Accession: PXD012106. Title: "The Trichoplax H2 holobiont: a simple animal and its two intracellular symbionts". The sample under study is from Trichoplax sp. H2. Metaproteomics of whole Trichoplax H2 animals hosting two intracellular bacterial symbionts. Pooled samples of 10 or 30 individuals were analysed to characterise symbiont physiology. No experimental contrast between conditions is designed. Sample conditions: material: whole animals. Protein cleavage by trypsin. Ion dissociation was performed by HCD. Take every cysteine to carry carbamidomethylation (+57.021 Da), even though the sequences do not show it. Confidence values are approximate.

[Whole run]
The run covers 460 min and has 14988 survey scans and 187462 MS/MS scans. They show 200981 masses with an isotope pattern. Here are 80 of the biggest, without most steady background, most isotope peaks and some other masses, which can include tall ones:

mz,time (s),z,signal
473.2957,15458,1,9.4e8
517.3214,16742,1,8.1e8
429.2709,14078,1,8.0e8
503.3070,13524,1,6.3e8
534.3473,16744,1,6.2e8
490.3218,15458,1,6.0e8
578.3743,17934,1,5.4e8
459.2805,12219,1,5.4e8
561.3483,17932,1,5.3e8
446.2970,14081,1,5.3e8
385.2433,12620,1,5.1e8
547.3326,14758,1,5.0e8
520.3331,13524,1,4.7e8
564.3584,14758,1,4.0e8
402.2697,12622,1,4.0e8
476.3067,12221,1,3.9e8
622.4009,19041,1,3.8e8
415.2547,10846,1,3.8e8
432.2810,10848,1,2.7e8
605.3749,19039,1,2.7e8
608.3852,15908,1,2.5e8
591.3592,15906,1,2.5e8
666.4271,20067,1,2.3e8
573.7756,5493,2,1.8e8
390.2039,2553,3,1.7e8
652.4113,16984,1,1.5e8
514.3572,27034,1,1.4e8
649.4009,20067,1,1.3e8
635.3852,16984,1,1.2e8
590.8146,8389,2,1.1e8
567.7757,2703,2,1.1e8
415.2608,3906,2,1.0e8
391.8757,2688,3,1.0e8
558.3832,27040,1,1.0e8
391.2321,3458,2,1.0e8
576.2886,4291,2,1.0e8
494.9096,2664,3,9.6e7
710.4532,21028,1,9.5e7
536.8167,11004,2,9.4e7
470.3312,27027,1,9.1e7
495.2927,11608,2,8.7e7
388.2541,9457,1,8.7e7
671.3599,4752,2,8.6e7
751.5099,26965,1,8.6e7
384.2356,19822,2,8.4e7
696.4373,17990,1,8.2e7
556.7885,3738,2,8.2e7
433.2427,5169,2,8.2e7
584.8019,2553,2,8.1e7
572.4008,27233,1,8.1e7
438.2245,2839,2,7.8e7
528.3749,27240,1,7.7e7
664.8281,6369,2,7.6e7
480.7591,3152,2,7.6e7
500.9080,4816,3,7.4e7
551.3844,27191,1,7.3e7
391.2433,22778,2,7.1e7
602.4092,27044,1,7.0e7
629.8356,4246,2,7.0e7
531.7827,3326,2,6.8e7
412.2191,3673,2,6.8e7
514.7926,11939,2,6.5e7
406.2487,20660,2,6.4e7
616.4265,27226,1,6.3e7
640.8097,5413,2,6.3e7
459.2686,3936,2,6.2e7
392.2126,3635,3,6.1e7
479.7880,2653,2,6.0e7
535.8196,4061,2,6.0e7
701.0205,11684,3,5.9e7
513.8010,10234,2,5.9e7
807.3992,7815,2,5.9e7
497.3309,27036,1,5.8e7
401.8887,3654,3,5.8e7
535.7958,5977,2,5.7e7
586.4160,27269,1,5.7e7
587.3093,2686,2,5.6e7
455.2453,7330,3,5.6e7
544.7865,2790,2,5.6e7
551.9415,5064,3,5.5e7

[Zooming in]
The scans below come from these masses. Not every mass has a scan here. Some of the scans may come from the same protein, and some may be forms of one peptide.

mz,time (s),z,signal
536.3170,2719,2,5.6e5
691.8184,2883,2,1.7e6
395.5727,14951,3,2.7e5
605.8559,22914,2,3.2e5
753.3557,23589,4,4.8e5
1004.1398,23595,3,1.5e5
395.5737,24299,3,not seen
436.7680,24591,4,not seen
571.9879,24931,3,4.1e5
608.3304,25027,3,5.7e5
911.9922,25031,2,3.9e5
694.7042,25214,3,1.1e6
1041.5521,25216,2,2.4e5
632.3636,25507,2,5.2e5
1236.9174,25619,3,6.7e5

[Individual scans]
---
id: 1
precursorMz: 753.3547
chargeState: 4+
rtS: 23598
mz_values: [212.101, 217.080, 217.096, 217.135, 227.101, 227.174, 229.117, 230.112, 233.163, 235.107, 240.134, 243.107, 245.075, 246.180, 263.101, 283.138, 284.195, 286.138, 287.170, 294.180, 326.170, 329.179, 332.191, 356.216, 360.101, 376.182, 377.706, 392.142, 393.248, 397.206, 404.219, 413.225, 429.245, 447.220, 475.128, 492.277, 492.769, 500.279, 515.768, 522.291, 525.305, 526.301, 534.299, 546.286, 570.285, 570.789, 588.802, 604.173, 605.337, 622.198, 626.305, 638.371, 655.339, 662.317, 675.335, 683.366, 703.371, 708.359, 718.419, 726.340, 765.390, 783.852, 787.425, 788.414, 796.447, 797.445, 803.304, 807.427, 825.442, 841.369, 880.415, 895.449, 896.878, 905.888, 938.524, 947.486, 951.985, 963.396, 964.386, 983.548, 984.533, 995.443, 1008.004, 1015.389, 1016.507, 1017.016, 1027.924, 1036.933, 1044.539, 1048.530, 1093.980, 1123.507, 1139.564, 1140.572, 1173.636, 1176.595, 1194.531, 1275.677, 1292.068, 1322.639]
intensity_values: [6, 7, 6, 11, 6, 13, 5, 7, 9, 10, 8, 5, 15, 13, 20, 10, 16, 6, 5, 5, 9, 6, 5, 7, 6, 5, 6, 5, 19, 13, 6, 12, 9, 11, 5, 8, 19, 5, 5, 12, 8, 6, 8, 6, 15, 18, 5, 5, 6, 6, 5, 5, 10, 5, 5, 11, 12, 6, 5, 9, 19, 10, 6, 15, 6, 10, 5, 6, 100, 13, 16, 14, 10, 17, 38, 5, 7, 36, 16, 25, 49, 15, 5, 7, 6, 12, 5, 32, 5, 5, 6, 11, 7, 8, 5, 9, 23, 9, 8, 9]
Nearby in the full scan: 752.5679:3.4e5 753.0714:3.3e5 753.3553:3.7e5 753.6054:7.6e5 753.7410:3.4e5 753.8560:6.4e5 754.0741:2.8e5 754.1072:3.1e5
Match: AASAKPEVAIFDEDDEKAQDDGWEFVK (confidence 0.99)
From: TOG domain-containing protein (TRIADDRAFT_51271, B3RI53, Trichoplax adhaerens)
Explained peaks: 212.101 -> b3-18 | 217.080 -> internal DE-28 | 227.101 -> internal PE | 229.117 -> internal EV | 230.112 -> b3 | 235.107 -> internal FD-28 | 245.075 -> internal DE | 246.180 -> y2 | 263.101 -> internal FD | 283.138 -> b4-18 | 284.195 -> internal VAI | 287.170 -> internal SAK | 326.170 -> internal PEV | 329.179 -> internal EKA | 360.101 -> internal DED | 376.182 -> internal IFD | 377.706 -> b8(2+) | 392.142 -> internal FDE | 393.248 -> y3 | 397.206 -> internal PEVA | 404.219 -> b9-18(2+) | 413.225 -> b9(2+) | 429.245 -> b5 | 447.220 -> internal AIFD | 475.128 -> internal DEDD | 522.291 -> y4 | 526.301 -> b6 | 534.299 -> b11-18(2+) | 655.339 -> b7 | 726.340 -> y12(2+) | 765.390 -> y6 | 783.852 -> y13(2+) | 797.445 -> a9 | 807.427 -> b9-18 | 825.442 -> b9 | 841.369 -> y14(2+) | 880.415 -> y7 | 896.878 -> y15-18(2+) | 905.888 -> y15(2+) | 938.524 -> b10 | 963.396 -> y16(2+) | 995.443 -> y8 | 1027.924 -> y17-18(2+) | 1036.933 -> y17(2+) | 1123.507 -> y9 | 1194.531 -> y10 | 1322.639 -> y11

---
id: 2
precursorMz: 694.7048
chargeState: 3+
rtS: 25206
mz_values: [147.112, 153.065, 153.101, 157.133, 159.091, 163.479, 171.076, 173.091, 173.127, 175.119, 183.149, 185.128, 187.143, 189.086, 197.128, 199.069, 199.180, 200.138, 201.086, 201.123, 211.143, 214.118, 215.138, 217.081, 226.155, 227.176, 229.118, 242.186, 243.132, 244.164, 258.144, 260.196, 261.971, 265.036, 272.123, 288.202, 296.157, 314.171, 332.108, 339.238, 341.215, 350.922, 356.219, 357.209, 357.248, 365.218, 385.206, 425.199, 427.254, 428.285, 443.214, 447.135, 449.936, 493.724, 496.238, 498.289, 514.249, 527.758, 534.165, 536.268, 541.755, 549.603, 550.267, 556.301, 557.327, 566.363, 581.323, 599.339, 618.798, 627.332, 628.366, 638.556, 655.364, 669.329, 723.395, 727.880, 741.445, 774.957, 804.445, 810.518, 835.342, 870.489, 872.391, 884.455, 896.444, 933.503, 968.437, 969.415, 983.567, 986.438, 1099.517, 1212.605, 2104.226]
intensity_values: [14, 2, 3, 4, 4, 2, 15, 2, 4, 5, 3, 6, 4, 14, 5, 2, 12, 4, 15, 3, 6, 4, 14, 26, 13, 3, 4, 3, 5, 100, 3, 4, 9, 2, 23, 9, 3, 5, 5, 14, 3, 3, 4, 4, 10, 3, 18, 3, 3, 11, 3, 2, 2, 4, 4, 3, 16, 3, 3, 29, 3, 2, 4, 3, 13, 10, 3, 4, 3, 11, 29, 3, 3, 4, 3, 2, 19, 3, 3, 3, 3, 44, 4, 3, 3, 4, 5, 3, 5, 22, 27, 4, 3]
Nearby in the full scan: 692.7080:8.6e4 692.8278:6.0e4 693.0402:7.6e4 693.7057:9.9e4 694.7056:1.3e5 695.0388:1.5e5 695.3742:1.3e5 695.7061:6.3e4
Match: TDDDSPLKNLIEIAEAIPK (confidence 0.99)
From: TOG domain-containing protein (TRIADDRAFT_51271, B3RI53, Trichoplax adhaerens)
Explained peaks: 147.112 -> y1 | 157.133 -> internal IA-28 | 173.091 -> internal AE-28 | 183.149 -> internal PL-28 | 185.128 -> internal IA | 189.086 -> a2 | 199.069 -> b2-18 | 199.180 -> internal LI-28 | 201.086 -> internal AE | 211.143 -> internal PL | 215.138 -> internal IE-28 | 217.081 -> b2 | 226.155 -> y2-18 | 227.176 -> internal LI | 242.186 -> internal LK | 243.132 -> internal IE | 244.164 -> y2 | 272.123 -> internal AEA | 296.157 -> internal EIA-18 | 314.171 -> internal EIA | 332.108 -> b3 | 339.238 -> y3-18 | 341.215 -> internal NLI | 356.219 -> internal LIE | 357.248 -> y3 | 385.206 -> internal IAEA | 427.254 -> internal IEIA | 428.285 -> y4 | 443.214 -> internal EIAE | 447.135 -> b4 | 493.724 -> b9(2+) | 534.165 -> b5 | 541.755 -> b10-17(2+) | 550.267 -> b10(2+) | 557.327 -> y5 | 566.363 -> internal PLKNL | 628.366 -> y6 | 741.445 -> y7 | 774.957 -> y14(2+) | 870.489 -> y8 | 872.391 -> b8 | 933.503 -> y17(2+) | 968.437 -> b9-18 | 969.415 -> b9-17 | 983.567 -> y9 | 986.438 -> b9 | 1099.517 -> b10 | 1212.605 -> b11

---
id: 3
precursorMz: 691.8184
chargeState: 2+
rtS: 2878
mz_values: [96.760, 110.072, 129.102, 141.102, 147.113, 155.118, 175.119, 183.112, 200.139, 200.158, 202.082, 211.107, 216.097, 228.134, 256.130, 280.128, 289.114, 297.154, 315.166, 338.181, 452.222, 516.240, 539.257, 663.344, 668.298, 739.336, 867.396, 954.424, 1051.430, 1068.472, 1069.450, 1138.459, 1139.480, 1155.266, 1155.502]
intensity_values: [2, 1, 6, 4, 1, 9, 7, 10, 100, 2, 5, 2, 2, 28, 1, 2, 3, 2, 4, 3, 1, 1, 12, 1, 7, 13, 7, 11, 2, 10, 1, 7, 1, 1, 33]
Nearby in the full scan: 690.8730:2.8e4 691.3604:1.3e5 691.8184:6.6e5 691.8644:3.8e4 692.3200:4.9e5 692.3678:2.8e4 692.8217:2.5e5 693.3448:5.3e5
Match: NISNSQAESNYR (confidence 0.99)
From: TOG domain-containing protein (TRIADDRAFT_51271, B3RI53, Trichoplax adhaerens)
Explained peaks: 175.119 -> y1 | 200.139 -> a2 | 202.082 -> internal SN | 211.107 -> b2-17 | 216.097 -> internal SQ | 228.134 -> b2 | 289.114 -> internal SNS | 297.154 -> b3-18 | 315.166 -> b3 | 338.181 -> y2 | 452.222 -> y3 | 516.240 -> b5 | 539.257 -> y4 | 668.298 -> y5 | 739.336 -> y6 | 867.396 -> y7 | 954.424 -> y8 | 1051.430 -> y9-17 | 1068.472 -> y9 | 1155.502 -> y10

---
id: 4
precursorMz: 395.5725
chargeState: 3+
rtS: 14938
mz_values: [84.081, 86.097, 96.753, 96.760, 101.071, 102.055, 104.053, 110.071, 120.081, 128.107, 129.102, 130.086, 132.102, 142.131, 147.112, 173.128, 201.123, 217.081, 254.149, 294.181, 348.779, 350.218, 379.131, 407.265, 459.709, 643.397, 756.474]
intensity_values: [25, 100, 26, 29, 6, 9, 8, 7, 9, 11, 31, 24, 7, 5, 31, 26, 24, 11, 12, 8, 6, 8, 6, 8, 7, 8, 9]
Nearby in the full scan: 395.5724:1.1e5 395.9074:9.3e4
Match: VTDLIHVLFK (confidence 0.99)
From: TOG domain-containing protein (TRIADDRAFT_51271, B3RI53, Trichoplax adhaerens)
Explained peaks: 84.081 -> Imm-K-17 | 86.097 -> Imm-L/I | 110.071 -> Imm-H | 120.081 -> Imm-F | 129.102 -> y1-18 | 130.086 -> y1-17 | 147.112 -> y1 | 173.128 -> a2 | 201.123 -> b2 | 217.081 -> internal TD | 294.181 -> y2 | 350.218 -> internal IHV | 407.265 -> y3 | 643.397 -> y5 | 756.474 -> y6

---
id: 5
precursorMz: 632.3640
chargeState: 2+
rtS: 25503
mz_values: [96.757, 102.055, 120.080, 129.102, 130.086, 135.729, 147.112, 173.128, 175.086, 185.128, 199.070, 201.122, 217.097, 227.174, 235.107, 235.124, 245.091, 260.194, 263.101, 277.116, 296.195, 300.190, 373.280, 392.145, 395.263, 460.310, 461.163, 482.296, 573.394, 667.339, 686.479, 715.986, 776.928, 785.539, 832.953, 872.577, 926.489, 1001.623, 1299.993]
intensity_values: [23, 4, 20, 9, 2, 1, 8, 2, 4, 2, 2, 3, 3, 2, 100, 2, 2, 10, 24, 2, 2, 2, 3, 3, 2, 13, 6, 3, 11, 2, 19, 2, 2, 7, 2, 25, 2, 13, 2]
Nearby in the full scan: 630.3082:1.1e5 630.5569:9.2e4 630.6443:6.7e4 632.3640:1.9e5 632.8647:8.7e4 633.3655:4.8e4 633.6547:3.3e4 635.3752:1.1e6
Match: DFESVILSILK (confidence 0.99)
From: Longin domain-containing protein (TRIADDRAFT_59655, B3S628, Trichoplax adhaerens)
Explained peaks: 102.055 -> Imm-E | 120.080 -> Imm-F | 129.102 -> y1-18 | 130.086 -> y1-17 | 147.112 -> y1 | 173.128 -> internal LS-28 | 201.122 -> internal LS | 227.174 -> internal IL | 235.107 -> a2 | 245.091 -> b2-18 | 260.194 -> y2 | 263.101 -> b2 | 277.116 -> internal FE | 300.190 -> internal SVI | 373.280 -> y3 | 392.145 -> b3 | 460.310 -> y4 | 461.163 -> b4-18 | 573.394 -> y5 | 686.479 -> y6 | 785.539 -> y7 | 872.577 -> y8 | 1001.623 -> y9

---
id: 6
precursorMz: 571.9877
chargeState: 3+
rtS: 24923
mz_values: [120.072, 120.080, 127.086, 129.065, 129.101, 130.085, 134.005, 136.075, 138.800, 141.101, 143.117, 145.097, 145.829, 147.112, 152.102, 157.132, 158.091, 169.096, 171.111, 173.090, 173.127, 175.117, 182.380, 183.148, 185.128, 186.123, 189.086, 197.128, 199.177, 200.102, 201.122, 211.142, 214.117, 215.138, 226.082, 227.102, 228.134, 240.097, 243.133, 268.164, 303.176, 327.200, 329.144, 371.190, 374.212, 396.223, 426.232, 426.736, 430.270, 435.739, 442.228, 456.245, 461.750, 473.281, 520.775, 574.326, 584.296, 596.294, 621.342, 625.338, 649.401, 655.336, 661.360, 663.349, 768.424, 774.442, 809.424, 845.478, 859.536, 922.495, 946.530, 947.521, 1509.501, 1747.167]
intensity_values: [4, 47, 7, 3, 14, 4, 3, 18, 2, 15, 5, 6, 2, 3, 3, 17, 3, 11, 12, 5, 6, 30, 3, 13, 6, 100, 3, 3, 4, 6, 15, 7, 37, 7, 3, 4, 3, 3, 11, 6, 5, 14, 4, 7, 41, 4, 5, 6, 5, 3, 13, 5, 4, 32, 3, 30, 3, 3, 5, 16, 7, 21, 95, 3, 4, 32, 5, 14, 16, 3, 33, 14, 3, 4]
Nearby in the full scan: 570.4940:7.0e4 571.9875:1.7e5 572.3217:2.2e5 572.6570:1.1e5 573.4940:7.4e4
Match: NVLEQAITAISTVAQR (confidence 0.99)
From: TOG domain-containing protein (TRIADDRAFT_51271, B3RI53, Trichoplax adhaerens)
Explained peaks: 143.117 -> internal VA-28 | 145.097 -> internal TA-28 | 157.132 -> internal AI-28 | 158.091 -> y1-17 | 171.111 -> internal VA | 173.090 -> internal TA | 173.127 -> internal IS-28 | 175.117 -> y1 | 185.128 -> internal AI | 186.123 -> a2 | 189.086 -> internal ST | 197.128 -> internal IT-18 | 200.102 -> internal QA | 201.122 -> internal IS | 214.117 -> b2 | 215.138 -> internal IT | 243.133 -> internal LE | 303.176 -> y2 | 327.200 -> b3 | 329.144 -> internal EQA | 371.190 -> internal LEQ | 374.212 -> y3 | 442.228 -> internal LEQA | 456.245 -> b4 | 473.281 -> y4 | 574.326 -> y5 | 584.296 -> b5 | 621.342 -> y12-17(2+) | 655.336 -> b6 | 661.360 -> y6 | 768.424 -> b7 | 774.442 -> y7 | 845.478 -> y8 | 922.495 -> b9-18 | 946.530 -> y9

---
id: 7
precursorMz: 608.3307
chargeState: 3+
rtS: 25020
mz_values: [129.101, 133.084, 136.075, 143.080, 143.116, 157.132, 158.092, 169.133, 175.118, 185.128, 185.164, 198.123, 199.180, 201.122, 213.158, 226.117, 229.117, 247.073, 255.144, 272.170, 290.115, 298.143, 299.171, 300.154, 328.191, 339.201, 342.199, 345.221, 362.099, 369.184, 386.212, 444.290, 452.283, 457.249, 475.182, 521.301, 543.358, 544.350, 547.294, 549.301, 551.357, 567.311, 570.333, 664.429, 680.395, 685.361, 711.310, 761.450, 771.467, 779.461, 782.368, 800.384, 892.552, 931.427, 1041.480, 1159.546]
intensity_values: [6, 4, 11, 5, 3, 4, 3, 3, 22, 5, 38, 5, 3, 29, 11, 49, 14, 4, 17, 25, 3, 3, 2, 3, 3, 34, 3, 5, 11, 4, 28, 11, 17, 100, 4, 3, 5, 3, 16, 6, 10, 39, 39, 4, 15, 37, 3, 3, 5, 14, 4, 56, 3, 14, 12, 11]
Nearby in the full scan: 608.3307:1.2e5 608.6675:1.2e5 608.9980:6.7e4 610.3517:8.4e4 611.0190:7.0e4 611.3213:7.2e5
Match: VLPQLLDLMDDIANPR (confidence 0.99)
From: TOG domain-containing protein (TRIADDRAFT_51271, B3RI53, Trichoplax adhaerens)
Explained peaks: 157.132 -> internal IA-28 | 158.092 -> y1-17 | 175.118 -> y1 | 185.128 -> internal IA | 185.164 -> a2 | 198.123 -> internal PQ-28 | 201.122 -> internal LD-28 | 213.158 -> b2 | 226.117 -> internal PQ | 229.117 -> internal LD | 247.073 -> internal MD | 255.144 -> y2-17 | 272.170 -> y2 | 299.171 -> internal IAN | 300.154 -> internal DIA | 339.201 -> internal LPQ | 342.199 -> internal LLD | 362.099 -> internal MDD | 369.184 -> y3-17 | 386.212 -> y3 | 452.283 -> internal LPQL | 457.249 -> y4 | 475.182 -> internal DLMD | 551.357 -> b5 | 567.311 -> internal PQLLD | 570.333 -> y5 | 664.429 -> b6 | 680.395 -> internal PQLLDL | 685.361 -> y6 | 761.450 -> b7-18 | 779.461 -> b7 | 782.368 -> y7-18 | 800.384 -> y7 | 892.552 -> b8 | 931.427 -> y8 | 1159.546 -> y10

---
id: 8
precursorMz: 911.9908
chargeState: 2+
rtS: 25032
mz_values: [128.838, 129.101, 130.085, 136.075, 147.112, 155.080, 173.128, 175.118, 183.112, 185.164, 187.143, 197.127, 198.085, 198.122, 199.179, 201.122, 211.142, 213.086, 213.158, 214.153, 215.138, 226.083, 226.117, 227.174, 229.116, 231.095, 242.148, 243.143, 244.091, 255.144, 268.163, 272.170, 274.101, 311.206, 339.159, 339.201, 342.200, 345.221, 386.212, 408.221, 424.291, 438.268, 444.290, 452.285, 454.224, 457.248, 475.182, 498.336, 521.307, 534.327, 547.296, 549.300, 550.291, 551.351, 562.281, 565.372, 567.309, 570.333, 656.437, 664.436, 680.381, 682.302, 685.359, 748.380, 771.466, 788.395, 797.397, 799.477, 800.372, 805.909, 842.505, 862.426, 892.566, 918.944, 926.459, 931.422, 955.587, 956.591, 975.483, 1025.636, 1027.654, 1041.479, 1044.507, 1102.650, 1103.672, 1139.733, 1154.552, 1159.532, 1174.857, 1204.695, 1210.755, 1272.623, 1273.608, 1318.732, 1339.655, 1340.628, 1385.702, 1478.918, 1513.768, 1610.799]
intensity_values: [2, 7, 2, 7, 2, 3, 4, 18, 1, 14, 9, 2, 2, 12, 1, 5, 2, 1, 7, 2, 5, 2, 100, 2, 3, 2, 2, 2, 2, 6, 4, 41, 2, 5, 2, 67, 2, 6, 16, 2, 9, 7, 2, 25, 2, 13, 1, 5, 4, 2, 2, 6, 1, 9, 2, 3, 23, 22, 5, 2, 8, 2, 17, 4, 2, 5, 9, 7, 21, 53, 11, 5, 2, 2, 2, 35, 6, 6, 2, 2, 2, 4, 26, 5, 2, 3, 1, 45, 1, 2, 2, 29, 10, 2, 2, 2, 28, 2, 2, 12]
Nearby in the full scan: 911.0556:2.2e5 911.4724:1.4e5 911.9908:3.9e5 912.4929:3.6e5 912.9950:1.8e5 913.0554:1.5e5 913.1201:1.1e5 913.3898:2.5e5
Same neutral mass as scan 7, in a different charge state and at about the same time. Shared peaks include scan 7's y1, y2, y3, y4, y5, y6, y8 and y10.
Match: VLPQLLDLMDDIANPR (confidence 0.99)
From: TOG domain-containing protein (TRIADDRAFT_51271, B3RI53, Trichoplax adhaerens)
Explained peaks: 175.118 -> y1 | 185.164 -> a2 | 198.122 -> internal PQ-28 | 199.179 -> internal LL-28 | 201.122 -> internal LD-28 | 211.142 -> internal LP | 213.158 -> b2 | 214.153 -> internal QL-28 | 226.117 -> internal PQ | 227.174 -> internal LL | 229.116 -> internal LD | 242.148 -> internal QL | 255.144 -> y2-17 | 272.170 -> y2 | 339.201 -> internal LPQ | 342.200 -> internal LLD | 386.212 -> y3 | 438.268 -> b4 | 452.285 -> internal LPQL | 457.248 -> y4 | 475.182 -> internal DLMD | 534.327 -> b5-17 | 551.351 -> b5 | 567.309 -> internal PQLLD | 570.333 -> y5 | 664.436 -> b6 | 685.359 -> y6 | 748.380 -> y13-18(2+) | 797.397 -> y14-17(2+) | 805.909 -> y14(2+) | 931.422 -> y8 | 1044.507 -> y9 | 1159.532 -> y10 | 1272.623 -> y11 | 1385.702 -> y12 | 1513.768 -> y13 | 1610.799 -> y14

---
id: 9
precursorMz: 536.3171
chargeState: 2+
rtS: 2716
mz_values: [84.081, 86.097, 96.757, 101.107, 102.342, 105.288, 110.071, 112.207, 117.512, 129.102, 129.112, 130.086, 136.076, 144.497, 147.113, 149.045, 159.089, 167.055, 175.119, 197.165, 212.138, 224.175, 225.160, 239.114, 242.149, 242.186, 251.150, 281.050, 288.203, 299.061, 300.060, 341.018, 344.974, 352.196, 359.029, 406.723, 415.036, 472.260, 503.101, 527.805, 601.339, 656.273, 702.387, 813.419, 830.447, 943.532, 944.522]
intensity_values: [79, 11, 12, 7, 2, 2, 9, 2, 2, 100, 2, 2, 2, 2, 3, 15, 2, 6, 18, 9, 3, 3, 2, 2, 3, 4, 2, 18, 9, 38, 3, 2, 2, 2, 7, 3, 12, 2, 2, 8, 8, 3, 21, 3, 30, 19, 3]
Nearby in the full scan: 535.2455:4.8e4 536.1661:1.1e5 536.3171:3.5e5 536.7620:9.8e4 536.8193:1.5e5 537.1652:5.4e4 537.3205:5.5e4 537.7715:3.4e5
Match: KLQTNAQLR (confidence 0.99)
From: TOG domain-containing protein (TRIADDRAFT_51271, B3RI53, Trichoplax adhaerens)
Explained peaks: 84.081 -> Imm-K-17 | 86.097 -> Imm-L/I | 101.107 -> a1 | 129.112 -> Imm-R | 175.119 -> y1 | 224.175 -> b2-18 | 225.160 -> b2-17 | 242.186 -> b2 | 288.203 -> y2 | 406.723 -> y7-18(2+) | 527.805 -> precursor-17(2+) | 601.339 -> y5 | 702.387 -> y6 | 813.419 -> y7-17 | 830.447 -> y7 | 943.532 -> y8

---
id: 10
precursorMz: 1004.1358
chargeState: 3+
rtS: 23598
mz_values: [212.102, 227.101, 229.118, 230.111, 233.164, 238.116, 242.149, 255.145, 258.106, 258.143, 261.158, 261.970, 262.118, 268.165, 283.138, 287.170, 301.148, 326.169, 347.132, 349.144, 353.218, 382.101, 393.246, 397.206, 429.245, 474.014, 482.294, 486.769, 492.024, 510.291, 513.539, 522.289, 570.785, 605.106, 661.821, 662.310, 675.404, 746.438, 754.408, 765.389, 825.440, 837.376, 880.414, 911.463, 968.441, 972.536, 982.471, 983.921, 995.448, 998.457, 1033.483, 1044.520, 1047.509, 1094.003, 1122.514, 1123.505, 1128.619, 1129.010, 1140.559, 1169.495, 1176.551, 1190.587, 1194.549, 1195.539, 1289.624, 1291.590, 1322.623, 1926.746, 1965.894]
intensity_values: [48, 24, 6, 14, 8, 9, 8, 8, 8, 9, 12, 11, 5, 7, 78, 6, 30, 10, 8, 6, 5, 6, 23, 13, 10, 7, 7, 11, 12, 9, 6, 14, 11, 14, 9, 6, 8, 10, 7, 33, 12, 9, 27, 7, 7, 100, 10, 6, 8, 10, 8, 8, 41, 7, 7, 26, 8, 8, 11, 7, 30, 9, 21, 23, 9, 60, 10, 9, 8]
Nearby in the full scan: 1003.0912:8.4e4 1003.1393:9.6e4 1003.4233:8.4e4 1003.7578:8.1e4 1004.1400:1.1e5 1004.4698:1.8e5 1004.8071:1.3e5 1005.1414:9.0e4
The same neutral mass as scan 1, at another charge and at about the same time. The peaks in common include scan 1's y3, y4, y6, y7, y8, y9, y10 and y11.
Match: AASAKPEVAIFDEDDEKAQDDGWEFVK (confidence 0.99)
From: TOG domain-containing protein (TRIADDRAFT_51271, B3RI53, Trichoplax adhaerens)
Explained peaks: 212.102 -> b3-18 | 227.101 -> internal PE | 229.118 -> internal EV | 230.111 -> b3 | 233.164 -> internal IF-28 | 255.145 -> b6-17(2+) | 258.143 -> internal EK | 261.158 -> internal IF | 283.138 -> b4-18 | 287.170 -> internal SAK | 301.148 -> b4 | 326.169 -> internal PEV | 393.246 -> y3 | 397.206 -> internal PEVA | 429.245 -> b5 | 510.291 -> internal PEVAI | 522.289 -> y4 | 661.821 -> y11(2+) | 754.408 -> b8 | 765.389 -> y6 | 825.440 -> b9 | 880.414 -> y7 | 995.448 -> y8 | 998.457 -> precursor-17(3+) | 1123.505 -> y9 | 1129.010 -> y19(2+) | 1176.551 -> y10-18 | 1194.549 -> y10 | 1291.590 -> y22(2+) | 1322.623 -> y11

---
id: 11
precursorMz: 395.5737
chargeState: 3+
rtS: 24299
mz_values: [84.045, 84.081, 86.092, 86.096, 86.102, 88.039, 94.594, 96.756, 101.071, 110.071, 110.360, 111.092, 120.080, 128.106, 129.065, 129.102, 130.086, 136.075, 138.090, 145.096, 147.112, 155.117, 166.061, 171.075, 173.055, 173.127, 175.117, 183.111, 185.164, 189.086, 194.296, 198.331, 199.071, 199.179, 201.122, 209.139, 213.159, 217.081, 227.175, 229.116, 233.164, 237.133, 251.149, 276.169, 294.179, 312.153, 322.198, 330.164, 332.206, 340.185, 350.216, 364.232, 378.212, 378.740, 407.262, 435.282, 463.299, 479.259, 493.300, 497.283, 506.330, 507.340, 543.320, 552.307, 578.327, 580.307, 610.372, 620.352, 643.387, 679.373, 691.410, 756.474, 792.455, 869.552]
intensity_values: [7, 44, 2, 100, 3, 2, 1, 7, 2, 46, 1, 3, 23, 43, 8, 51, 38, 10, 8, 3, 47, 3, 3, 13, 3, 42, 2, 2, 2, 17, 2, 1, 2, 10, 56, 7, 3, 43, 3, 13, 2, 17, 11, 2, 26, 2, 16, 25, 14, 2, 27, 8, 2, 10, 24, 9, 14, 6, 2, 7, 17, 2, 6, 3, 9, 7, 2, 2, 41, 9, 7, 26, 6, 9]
The same precursor as scan 4, but 156 min later. Shared peaks include scan 4's b2, y1, y2, y3, y5 and y6.
Match: VTDLIHVLFK (confidence 0.99)
From: TOG domain-containing protein (TRIADDRAFT_51271, B3RI53, Trichoplax adhaerens)
Explained peaks: 84.081 -> Imm-K-17 | 86.096 -> Imm-L/I | 88.039 -> Imm-D | 110.071 -> Imm-H | 120.080 -> Imm-F | 129.102 -> y1-18 | 130.086 -> y1-17 | 147.112 -> y1 | 173.127 -> a2 | 183.111 -> b2-18 | 185.164 -> internal VL-28 | 189.086 -> internal TD-28 | 199.071 -> internal TD-18 | 199.179 -> internal LI-28 | 201.122 -> b2 | 209.139 -> internal HV-28 | 213.159 -> internal VL | 217.081 -> internal TD | 227.175 -> internal LI | 229.116 -> internal DL | 237.133 -> internal HV | 251.149 -> internal IH | 276.169 -> y2-18 | 294.179 -> y2 | 312.153 -> internal TDL-18 | 322.198 -> y5(2+) | 330.164 -> internal TDL | 350.216 -> internal IHV | 364.232 -> internal LIH | 378.740 -> y6(2+) | 407.262 -> y3 | 435.282 -> y7(2+) | 463.299 -> internal LIHV | 479.259 -> internal DLIH | 497.283 -> internal HVLF | 506.330 -> y4 | 543.320 -> y9(2+) | 643.387 -> y5 | 679.373 -> b6 | 756.474 -> y6 | 869.552 -> y7

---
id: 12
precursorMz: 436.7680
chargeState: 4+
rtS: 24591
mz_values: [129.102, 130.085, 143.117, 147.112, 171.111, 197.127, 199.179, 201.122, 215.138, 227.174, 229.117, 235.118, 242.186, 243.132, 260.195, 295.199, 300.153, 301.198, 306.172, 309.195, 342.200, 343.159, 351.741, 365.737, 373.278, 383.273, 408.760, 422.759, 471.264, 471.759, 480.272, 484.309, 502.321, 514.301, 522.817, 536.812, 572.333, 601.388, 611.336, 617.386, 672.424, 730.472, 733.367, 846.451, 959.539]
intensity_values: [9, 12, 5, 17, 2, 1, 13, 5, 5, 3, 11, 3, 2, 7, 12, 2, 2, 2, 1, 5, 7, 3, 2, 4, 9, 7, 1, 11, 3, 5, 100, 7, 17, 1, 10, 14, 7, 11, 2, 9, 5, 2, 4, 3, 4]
Match: IIRPHLNDLAVELIK (confidence 0.99)
From: TOG domain-containing protein (TRIADDRAFT_51271, B3RI53, Trichoplax adhaerens)
Explained peaks: 129.102 -> y1-18 | 130.085 -> y1-17 | 143.117 -> internal AV-28 | 147.112 -> y1 | 171.111 -> internal AV | 199.179 -> a2 | 201.122 -> internal DL-28 | 215.138 -> internal EL-28 | 227.174 -> b2 | 229.117 -> internal DL | 235.118 -> internal PH | 242.186 -> y2-18 | 243.132 -> internal EL | 260.195 -> y2 | 300.153 -> internal DLA | 301.198 -> y5(2+) | 309.195 -> b5(2+) | 342.200 -> internal VEL | 343.159 -> internal LND | 365.737 -> b6(2+) | 373.278 -> y3 | 383.273 -> b3 | 422.759 -> b7(2+) | 471.264 -> b8-18(2+) | 471.759 -> b8-17(2+) | 480.272 -> b8(2+) | 484.309 -> y4-18 | 502.321 -> y4 | 536.812 -> b9(2+) | 572.333 -> b10(2+) | 601.388 -> y5 | 617.386 -> b5 | 672.424 -> y6 | 730.472 -> b6 | 959.539 -> b8

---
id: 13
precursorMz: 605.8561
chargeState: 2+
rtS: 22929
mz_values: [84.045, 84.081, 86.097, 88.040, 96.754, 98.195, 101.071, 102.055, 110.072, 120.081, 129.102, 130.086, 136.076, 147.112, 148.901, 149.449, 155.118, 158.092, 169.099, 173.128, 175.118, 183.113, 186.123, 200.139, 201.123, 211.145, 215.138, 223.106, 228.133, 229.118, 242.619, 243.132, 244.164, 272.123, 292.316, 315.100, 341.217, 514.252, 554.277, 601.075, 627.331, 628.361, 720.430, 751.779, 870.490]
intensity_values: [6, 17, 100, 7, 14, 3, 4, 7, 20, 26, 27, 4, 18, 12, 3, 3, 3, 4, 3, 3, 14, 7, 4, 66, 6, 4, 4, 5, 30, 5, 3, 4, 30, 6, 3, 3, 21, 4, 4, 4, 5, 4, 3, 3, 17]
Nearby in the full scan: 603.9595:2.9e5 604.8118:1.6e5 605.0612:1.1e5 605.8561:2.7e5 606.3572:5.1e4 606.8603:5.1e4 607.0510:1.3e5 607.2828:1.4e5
Relative to scan 2, this peptide measures about 871.39 Da lighter. Recurring here: scan 2's y1, y2, y6 and y8. Shifted by that mass: that scan's b11 to 341.217 (b3 here).
Match: NLIEIAEAIPK (confidence 0.98)
From: TOG domain-containing protein (TRIADDRAFT_51271, B3RI53, Trichoplax adhaerens)
Explained peaks: 84.045 -> Imm-E-18 | 84.081 -> Imm-K-17 | 86.097 -> Imm-L/I | 102.055 -> Imm-E | 129.102 -> y1-18 | 130.086 -> y1-17 | 147.112 -> y1 | 200.139 -> a2 | 211.145 -> internal IP | 215.138 -> internal IE-28 | 228.133 -> b2 | 243.132 -> internal IE | 244.164 -> y2 | 272.123 -> internal AEA | 341.217 -> b3 | 628.361 -> y6 | 870.490 -> y8

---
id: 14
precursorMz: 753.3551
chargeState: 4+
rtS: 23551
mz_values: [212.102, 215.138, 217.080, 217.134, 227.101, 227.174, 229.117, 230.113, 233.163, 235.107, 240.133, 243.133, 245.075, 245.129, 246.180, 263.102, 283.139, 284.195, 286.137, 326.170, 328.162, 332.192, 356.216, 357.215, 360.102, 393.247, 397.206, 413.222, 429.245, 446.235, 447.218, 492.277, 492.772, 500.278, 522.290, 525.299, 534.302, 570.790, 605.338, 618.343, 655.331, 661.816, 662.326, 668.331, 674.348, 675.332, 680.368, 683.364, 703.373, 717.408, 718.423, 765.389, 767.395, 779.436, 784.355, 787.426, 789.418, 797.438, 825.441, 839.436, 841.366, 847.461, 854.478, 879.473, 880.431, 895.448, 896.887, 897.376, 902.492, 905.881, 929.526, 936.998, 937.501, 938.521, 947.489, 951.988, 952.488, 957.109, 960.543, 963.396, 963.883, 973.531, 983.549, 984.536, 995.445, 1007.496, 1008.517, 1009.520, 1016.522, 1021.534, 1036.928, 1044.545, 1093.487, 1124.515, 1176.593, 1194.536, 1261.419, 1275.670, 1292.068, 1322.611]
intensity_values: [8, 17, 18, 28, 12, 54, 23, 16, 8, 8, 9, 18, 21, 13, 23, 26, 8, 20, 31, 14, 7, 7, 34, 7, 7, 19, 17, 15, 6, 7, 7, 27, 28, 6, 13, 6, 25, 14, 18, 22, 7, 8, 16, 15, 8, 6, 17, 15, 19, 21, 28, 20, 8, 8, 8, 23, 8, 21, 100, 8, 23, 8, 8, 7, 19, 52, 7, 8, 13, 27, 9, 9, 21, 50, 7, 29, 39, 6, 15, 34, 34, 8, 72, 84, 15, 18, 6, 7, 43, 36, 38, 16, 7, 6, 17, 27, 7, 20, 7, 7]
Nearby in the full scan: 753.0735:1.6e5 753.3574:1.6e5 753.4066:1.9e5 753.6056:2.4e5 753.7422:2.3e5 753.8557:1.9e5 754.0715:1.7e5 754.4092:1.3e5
Same precursor as scan 1. The peaks in common include scan 1's y7, y8, y10, y11, y14(2+), y15(2+), y16(2+) and y17(2+).
Match: AASAKPEVAIFDEDDEKAQDDGWEFVK (confidence 0.99)
From: TOG domain-containing protein (TRIADDRAFT_51271, B3RI53, Trichoplax adhaerens)
Explained peaks: 212.102 -> b3-18 | 230.113 -> b3 | 246.180 -> y2 | 283.139 -> b4-18 | 284.195 -> internal VAI | 326.170 -> internal PEV | 332.192 -> internal AIF | 360.102 -> internal DED | 393.247 -> y3 | 397.206 -> internal PEVA | 413.222 -> b9(2+) | 429.245 -> b5 | 447.218 -> internal AIFD | 522.290 -> y4 | 534.302 -> b11-18(2+) | 655.331 -> b7 | 661.816 -> y11(2+) | 765.389 -> y6 | 825.441 -> b9 | 841.366 -> y14(2+) | 880.431 -> y7 | 896.887 -> y15-18(2+) | 897.376 -> y15-17(2+) | 905.881 -> y15(2+) | 938.521 -> b10 | 963.396 -> y16(2+) | 995.445 -> y8 | 1036.928 -> y17(2+) | 1093.487 -> y18(2+) | 1194.536 -> y10 | 1322.611 -> y11

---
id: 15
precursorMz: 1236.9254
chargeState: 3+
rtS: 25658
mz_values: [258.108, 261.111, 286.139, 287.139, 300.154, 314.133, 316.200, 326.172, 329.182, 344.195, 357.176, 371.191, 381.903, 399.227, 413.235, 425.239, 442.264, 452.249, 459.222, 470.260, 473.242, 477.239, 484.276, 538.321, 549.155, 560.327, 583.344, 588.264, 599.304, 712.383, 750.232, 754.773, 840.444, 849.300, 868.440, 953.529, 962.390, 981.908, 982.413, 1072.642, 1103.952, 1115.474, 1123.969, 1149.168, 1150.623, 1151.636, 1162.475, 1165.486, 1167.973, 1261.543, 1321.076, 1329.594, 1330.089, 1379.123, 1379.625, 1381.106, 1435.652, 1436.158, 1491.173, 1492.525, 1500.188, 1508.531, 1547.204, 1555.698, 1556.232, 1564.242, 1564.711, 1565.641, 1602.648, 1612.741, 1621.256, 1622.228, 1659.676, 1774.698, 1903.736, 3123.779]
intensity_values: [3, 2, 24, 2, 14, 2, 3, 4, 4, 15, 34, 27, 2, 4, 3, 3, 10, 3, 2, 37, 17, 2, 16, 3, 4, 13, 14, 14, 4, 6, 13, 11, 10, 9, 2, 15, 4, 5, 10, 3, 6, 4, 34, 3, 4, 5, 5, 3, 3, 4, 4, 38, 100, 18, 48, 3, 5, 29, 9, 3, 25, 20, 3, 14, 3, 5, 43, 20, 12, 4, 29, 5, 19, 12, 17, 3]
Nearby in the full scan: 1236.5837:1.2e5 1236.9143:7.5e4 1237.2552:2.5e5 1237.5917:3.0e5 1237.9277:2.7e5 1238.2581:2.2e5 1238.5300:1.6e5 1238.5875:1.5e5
Match: none found

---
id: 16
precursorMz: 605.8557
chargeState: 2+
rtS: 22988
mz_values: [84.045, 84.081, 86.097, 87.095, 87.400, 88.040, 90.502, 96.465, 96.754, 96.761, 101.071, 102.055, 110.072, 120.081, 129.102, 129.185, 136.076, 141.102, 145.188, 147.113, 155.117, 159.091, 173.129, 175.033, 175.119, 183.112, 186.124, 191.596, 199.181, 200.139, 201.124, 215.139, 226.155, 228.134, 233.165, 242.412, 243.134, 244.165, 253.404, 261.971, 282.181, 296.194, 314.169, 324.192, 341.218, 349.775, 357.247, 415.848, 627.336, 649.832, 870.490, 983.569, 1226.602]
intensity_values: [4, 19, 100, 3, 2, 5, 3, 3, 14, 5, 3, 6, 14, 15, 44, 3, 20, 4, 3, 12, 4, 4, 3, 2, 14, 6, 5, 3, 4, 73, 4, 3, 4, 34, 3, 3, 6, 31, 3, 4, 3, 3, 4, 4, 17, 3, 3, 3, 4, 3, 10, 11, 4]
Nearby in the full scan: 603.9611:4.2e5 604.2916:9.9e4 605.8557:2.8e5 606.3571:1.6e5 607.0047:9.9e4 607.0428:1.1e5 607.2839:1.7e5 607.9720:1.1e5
The same precursor as scan 13. Shared peaks include that scan's b2, b3, y1, y2 and y8.
Match: NLIEIAEAIPK (confidence 0.98)
From: TOG domain-containing protein (TRIADDRAFT_51271, B3RI53, Trichoplax adhaerens)
Explained peaks: 84.045 -> Imm-E-18 | 84.081 -> Imm-K-17 | 86.097 -> Imm-L/I | 102.055 -> Imm-E | 129.102 -> y1-18 | 147.113 -> y1 | 200.139 -> a2 | 215.139 -> internal IE-28 | 226.155 -> y2-18 | 228.134 -> b2 | 243.134 -> internal IE | 244.165 -> y2 | 282.181 -> internal AIP | 314.169 -> internal EIA | 324.192 -> b3-17 | 341.218 -> b3 | 357.247 -> y3 | 870.490 -> y8 | 983.569 -> y9

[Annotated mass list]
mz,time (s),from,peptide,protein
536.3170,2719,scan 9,KLQTNAQLR,TOG domain-containing protein (B3RI53)
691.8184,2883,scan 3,NISNSQAESNYR,TOG domain-containing protein (B3RI53)
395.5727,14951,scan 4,VTDLIHVLFK,TOG domain-containing protein (B3RI53)
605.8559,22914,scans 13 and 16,NLIEIAEAIPK,TOG domain-containing protein (B3RI53)
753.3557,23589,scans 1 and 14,AASAKPEVAIFDEDDEKAQDDGWEFVK,TOG domain-containing protein (B3RI53)
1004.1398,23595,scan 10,AASAKPEVAIFDEDDEKAQDDGWEFVK,TOG domain-containing protein (B3RI53)
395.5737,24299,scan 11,VTDLIHVLFK,TOG domain-containing protein (B3RI53)
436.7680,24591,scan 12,IIRPHLNDLAVELIK,TOG domain-containing protein (B3RI53)
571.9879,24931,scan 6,NVLEQAITAISTVAQR,TOG domain-containing protein (B3RI53)
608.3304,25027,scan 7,VLPQLLDLMDDIANPR,TOG domain-containing protein (B3RI53)
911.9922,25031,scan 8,VLPQLLDLMDDIANPR,TOG domain-containing protein (B3RI53)
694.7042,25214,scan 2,TDDDSPLKNLIEIAEAIPK,TOG domain-containing protein (B3RI53)
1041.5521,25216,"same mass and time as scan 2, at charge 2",TDDDSPLKNLIEIAEAIPK,TOG domain-containing protein (B3RI53)
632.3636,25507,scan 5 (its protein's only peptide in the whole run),DFESVILSILK,Longin domain-containing protein (B3S628) (rests on one peptide)
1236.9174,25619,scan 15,unknown,-

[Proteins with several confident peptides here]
- Scans 1, 2, 3, 4, 6, 7, 8, 9, 10, 11, 12, 13, 14 and 16: 9 peptides of TOG domain-containing protein (TRIADDRAFT_51271, B3RI53, Trichoplax adhaerens). These scans cover residues 225-270, 437-452, 502-517, 628-654, 785-793 and 824-833 of its 1058 residues.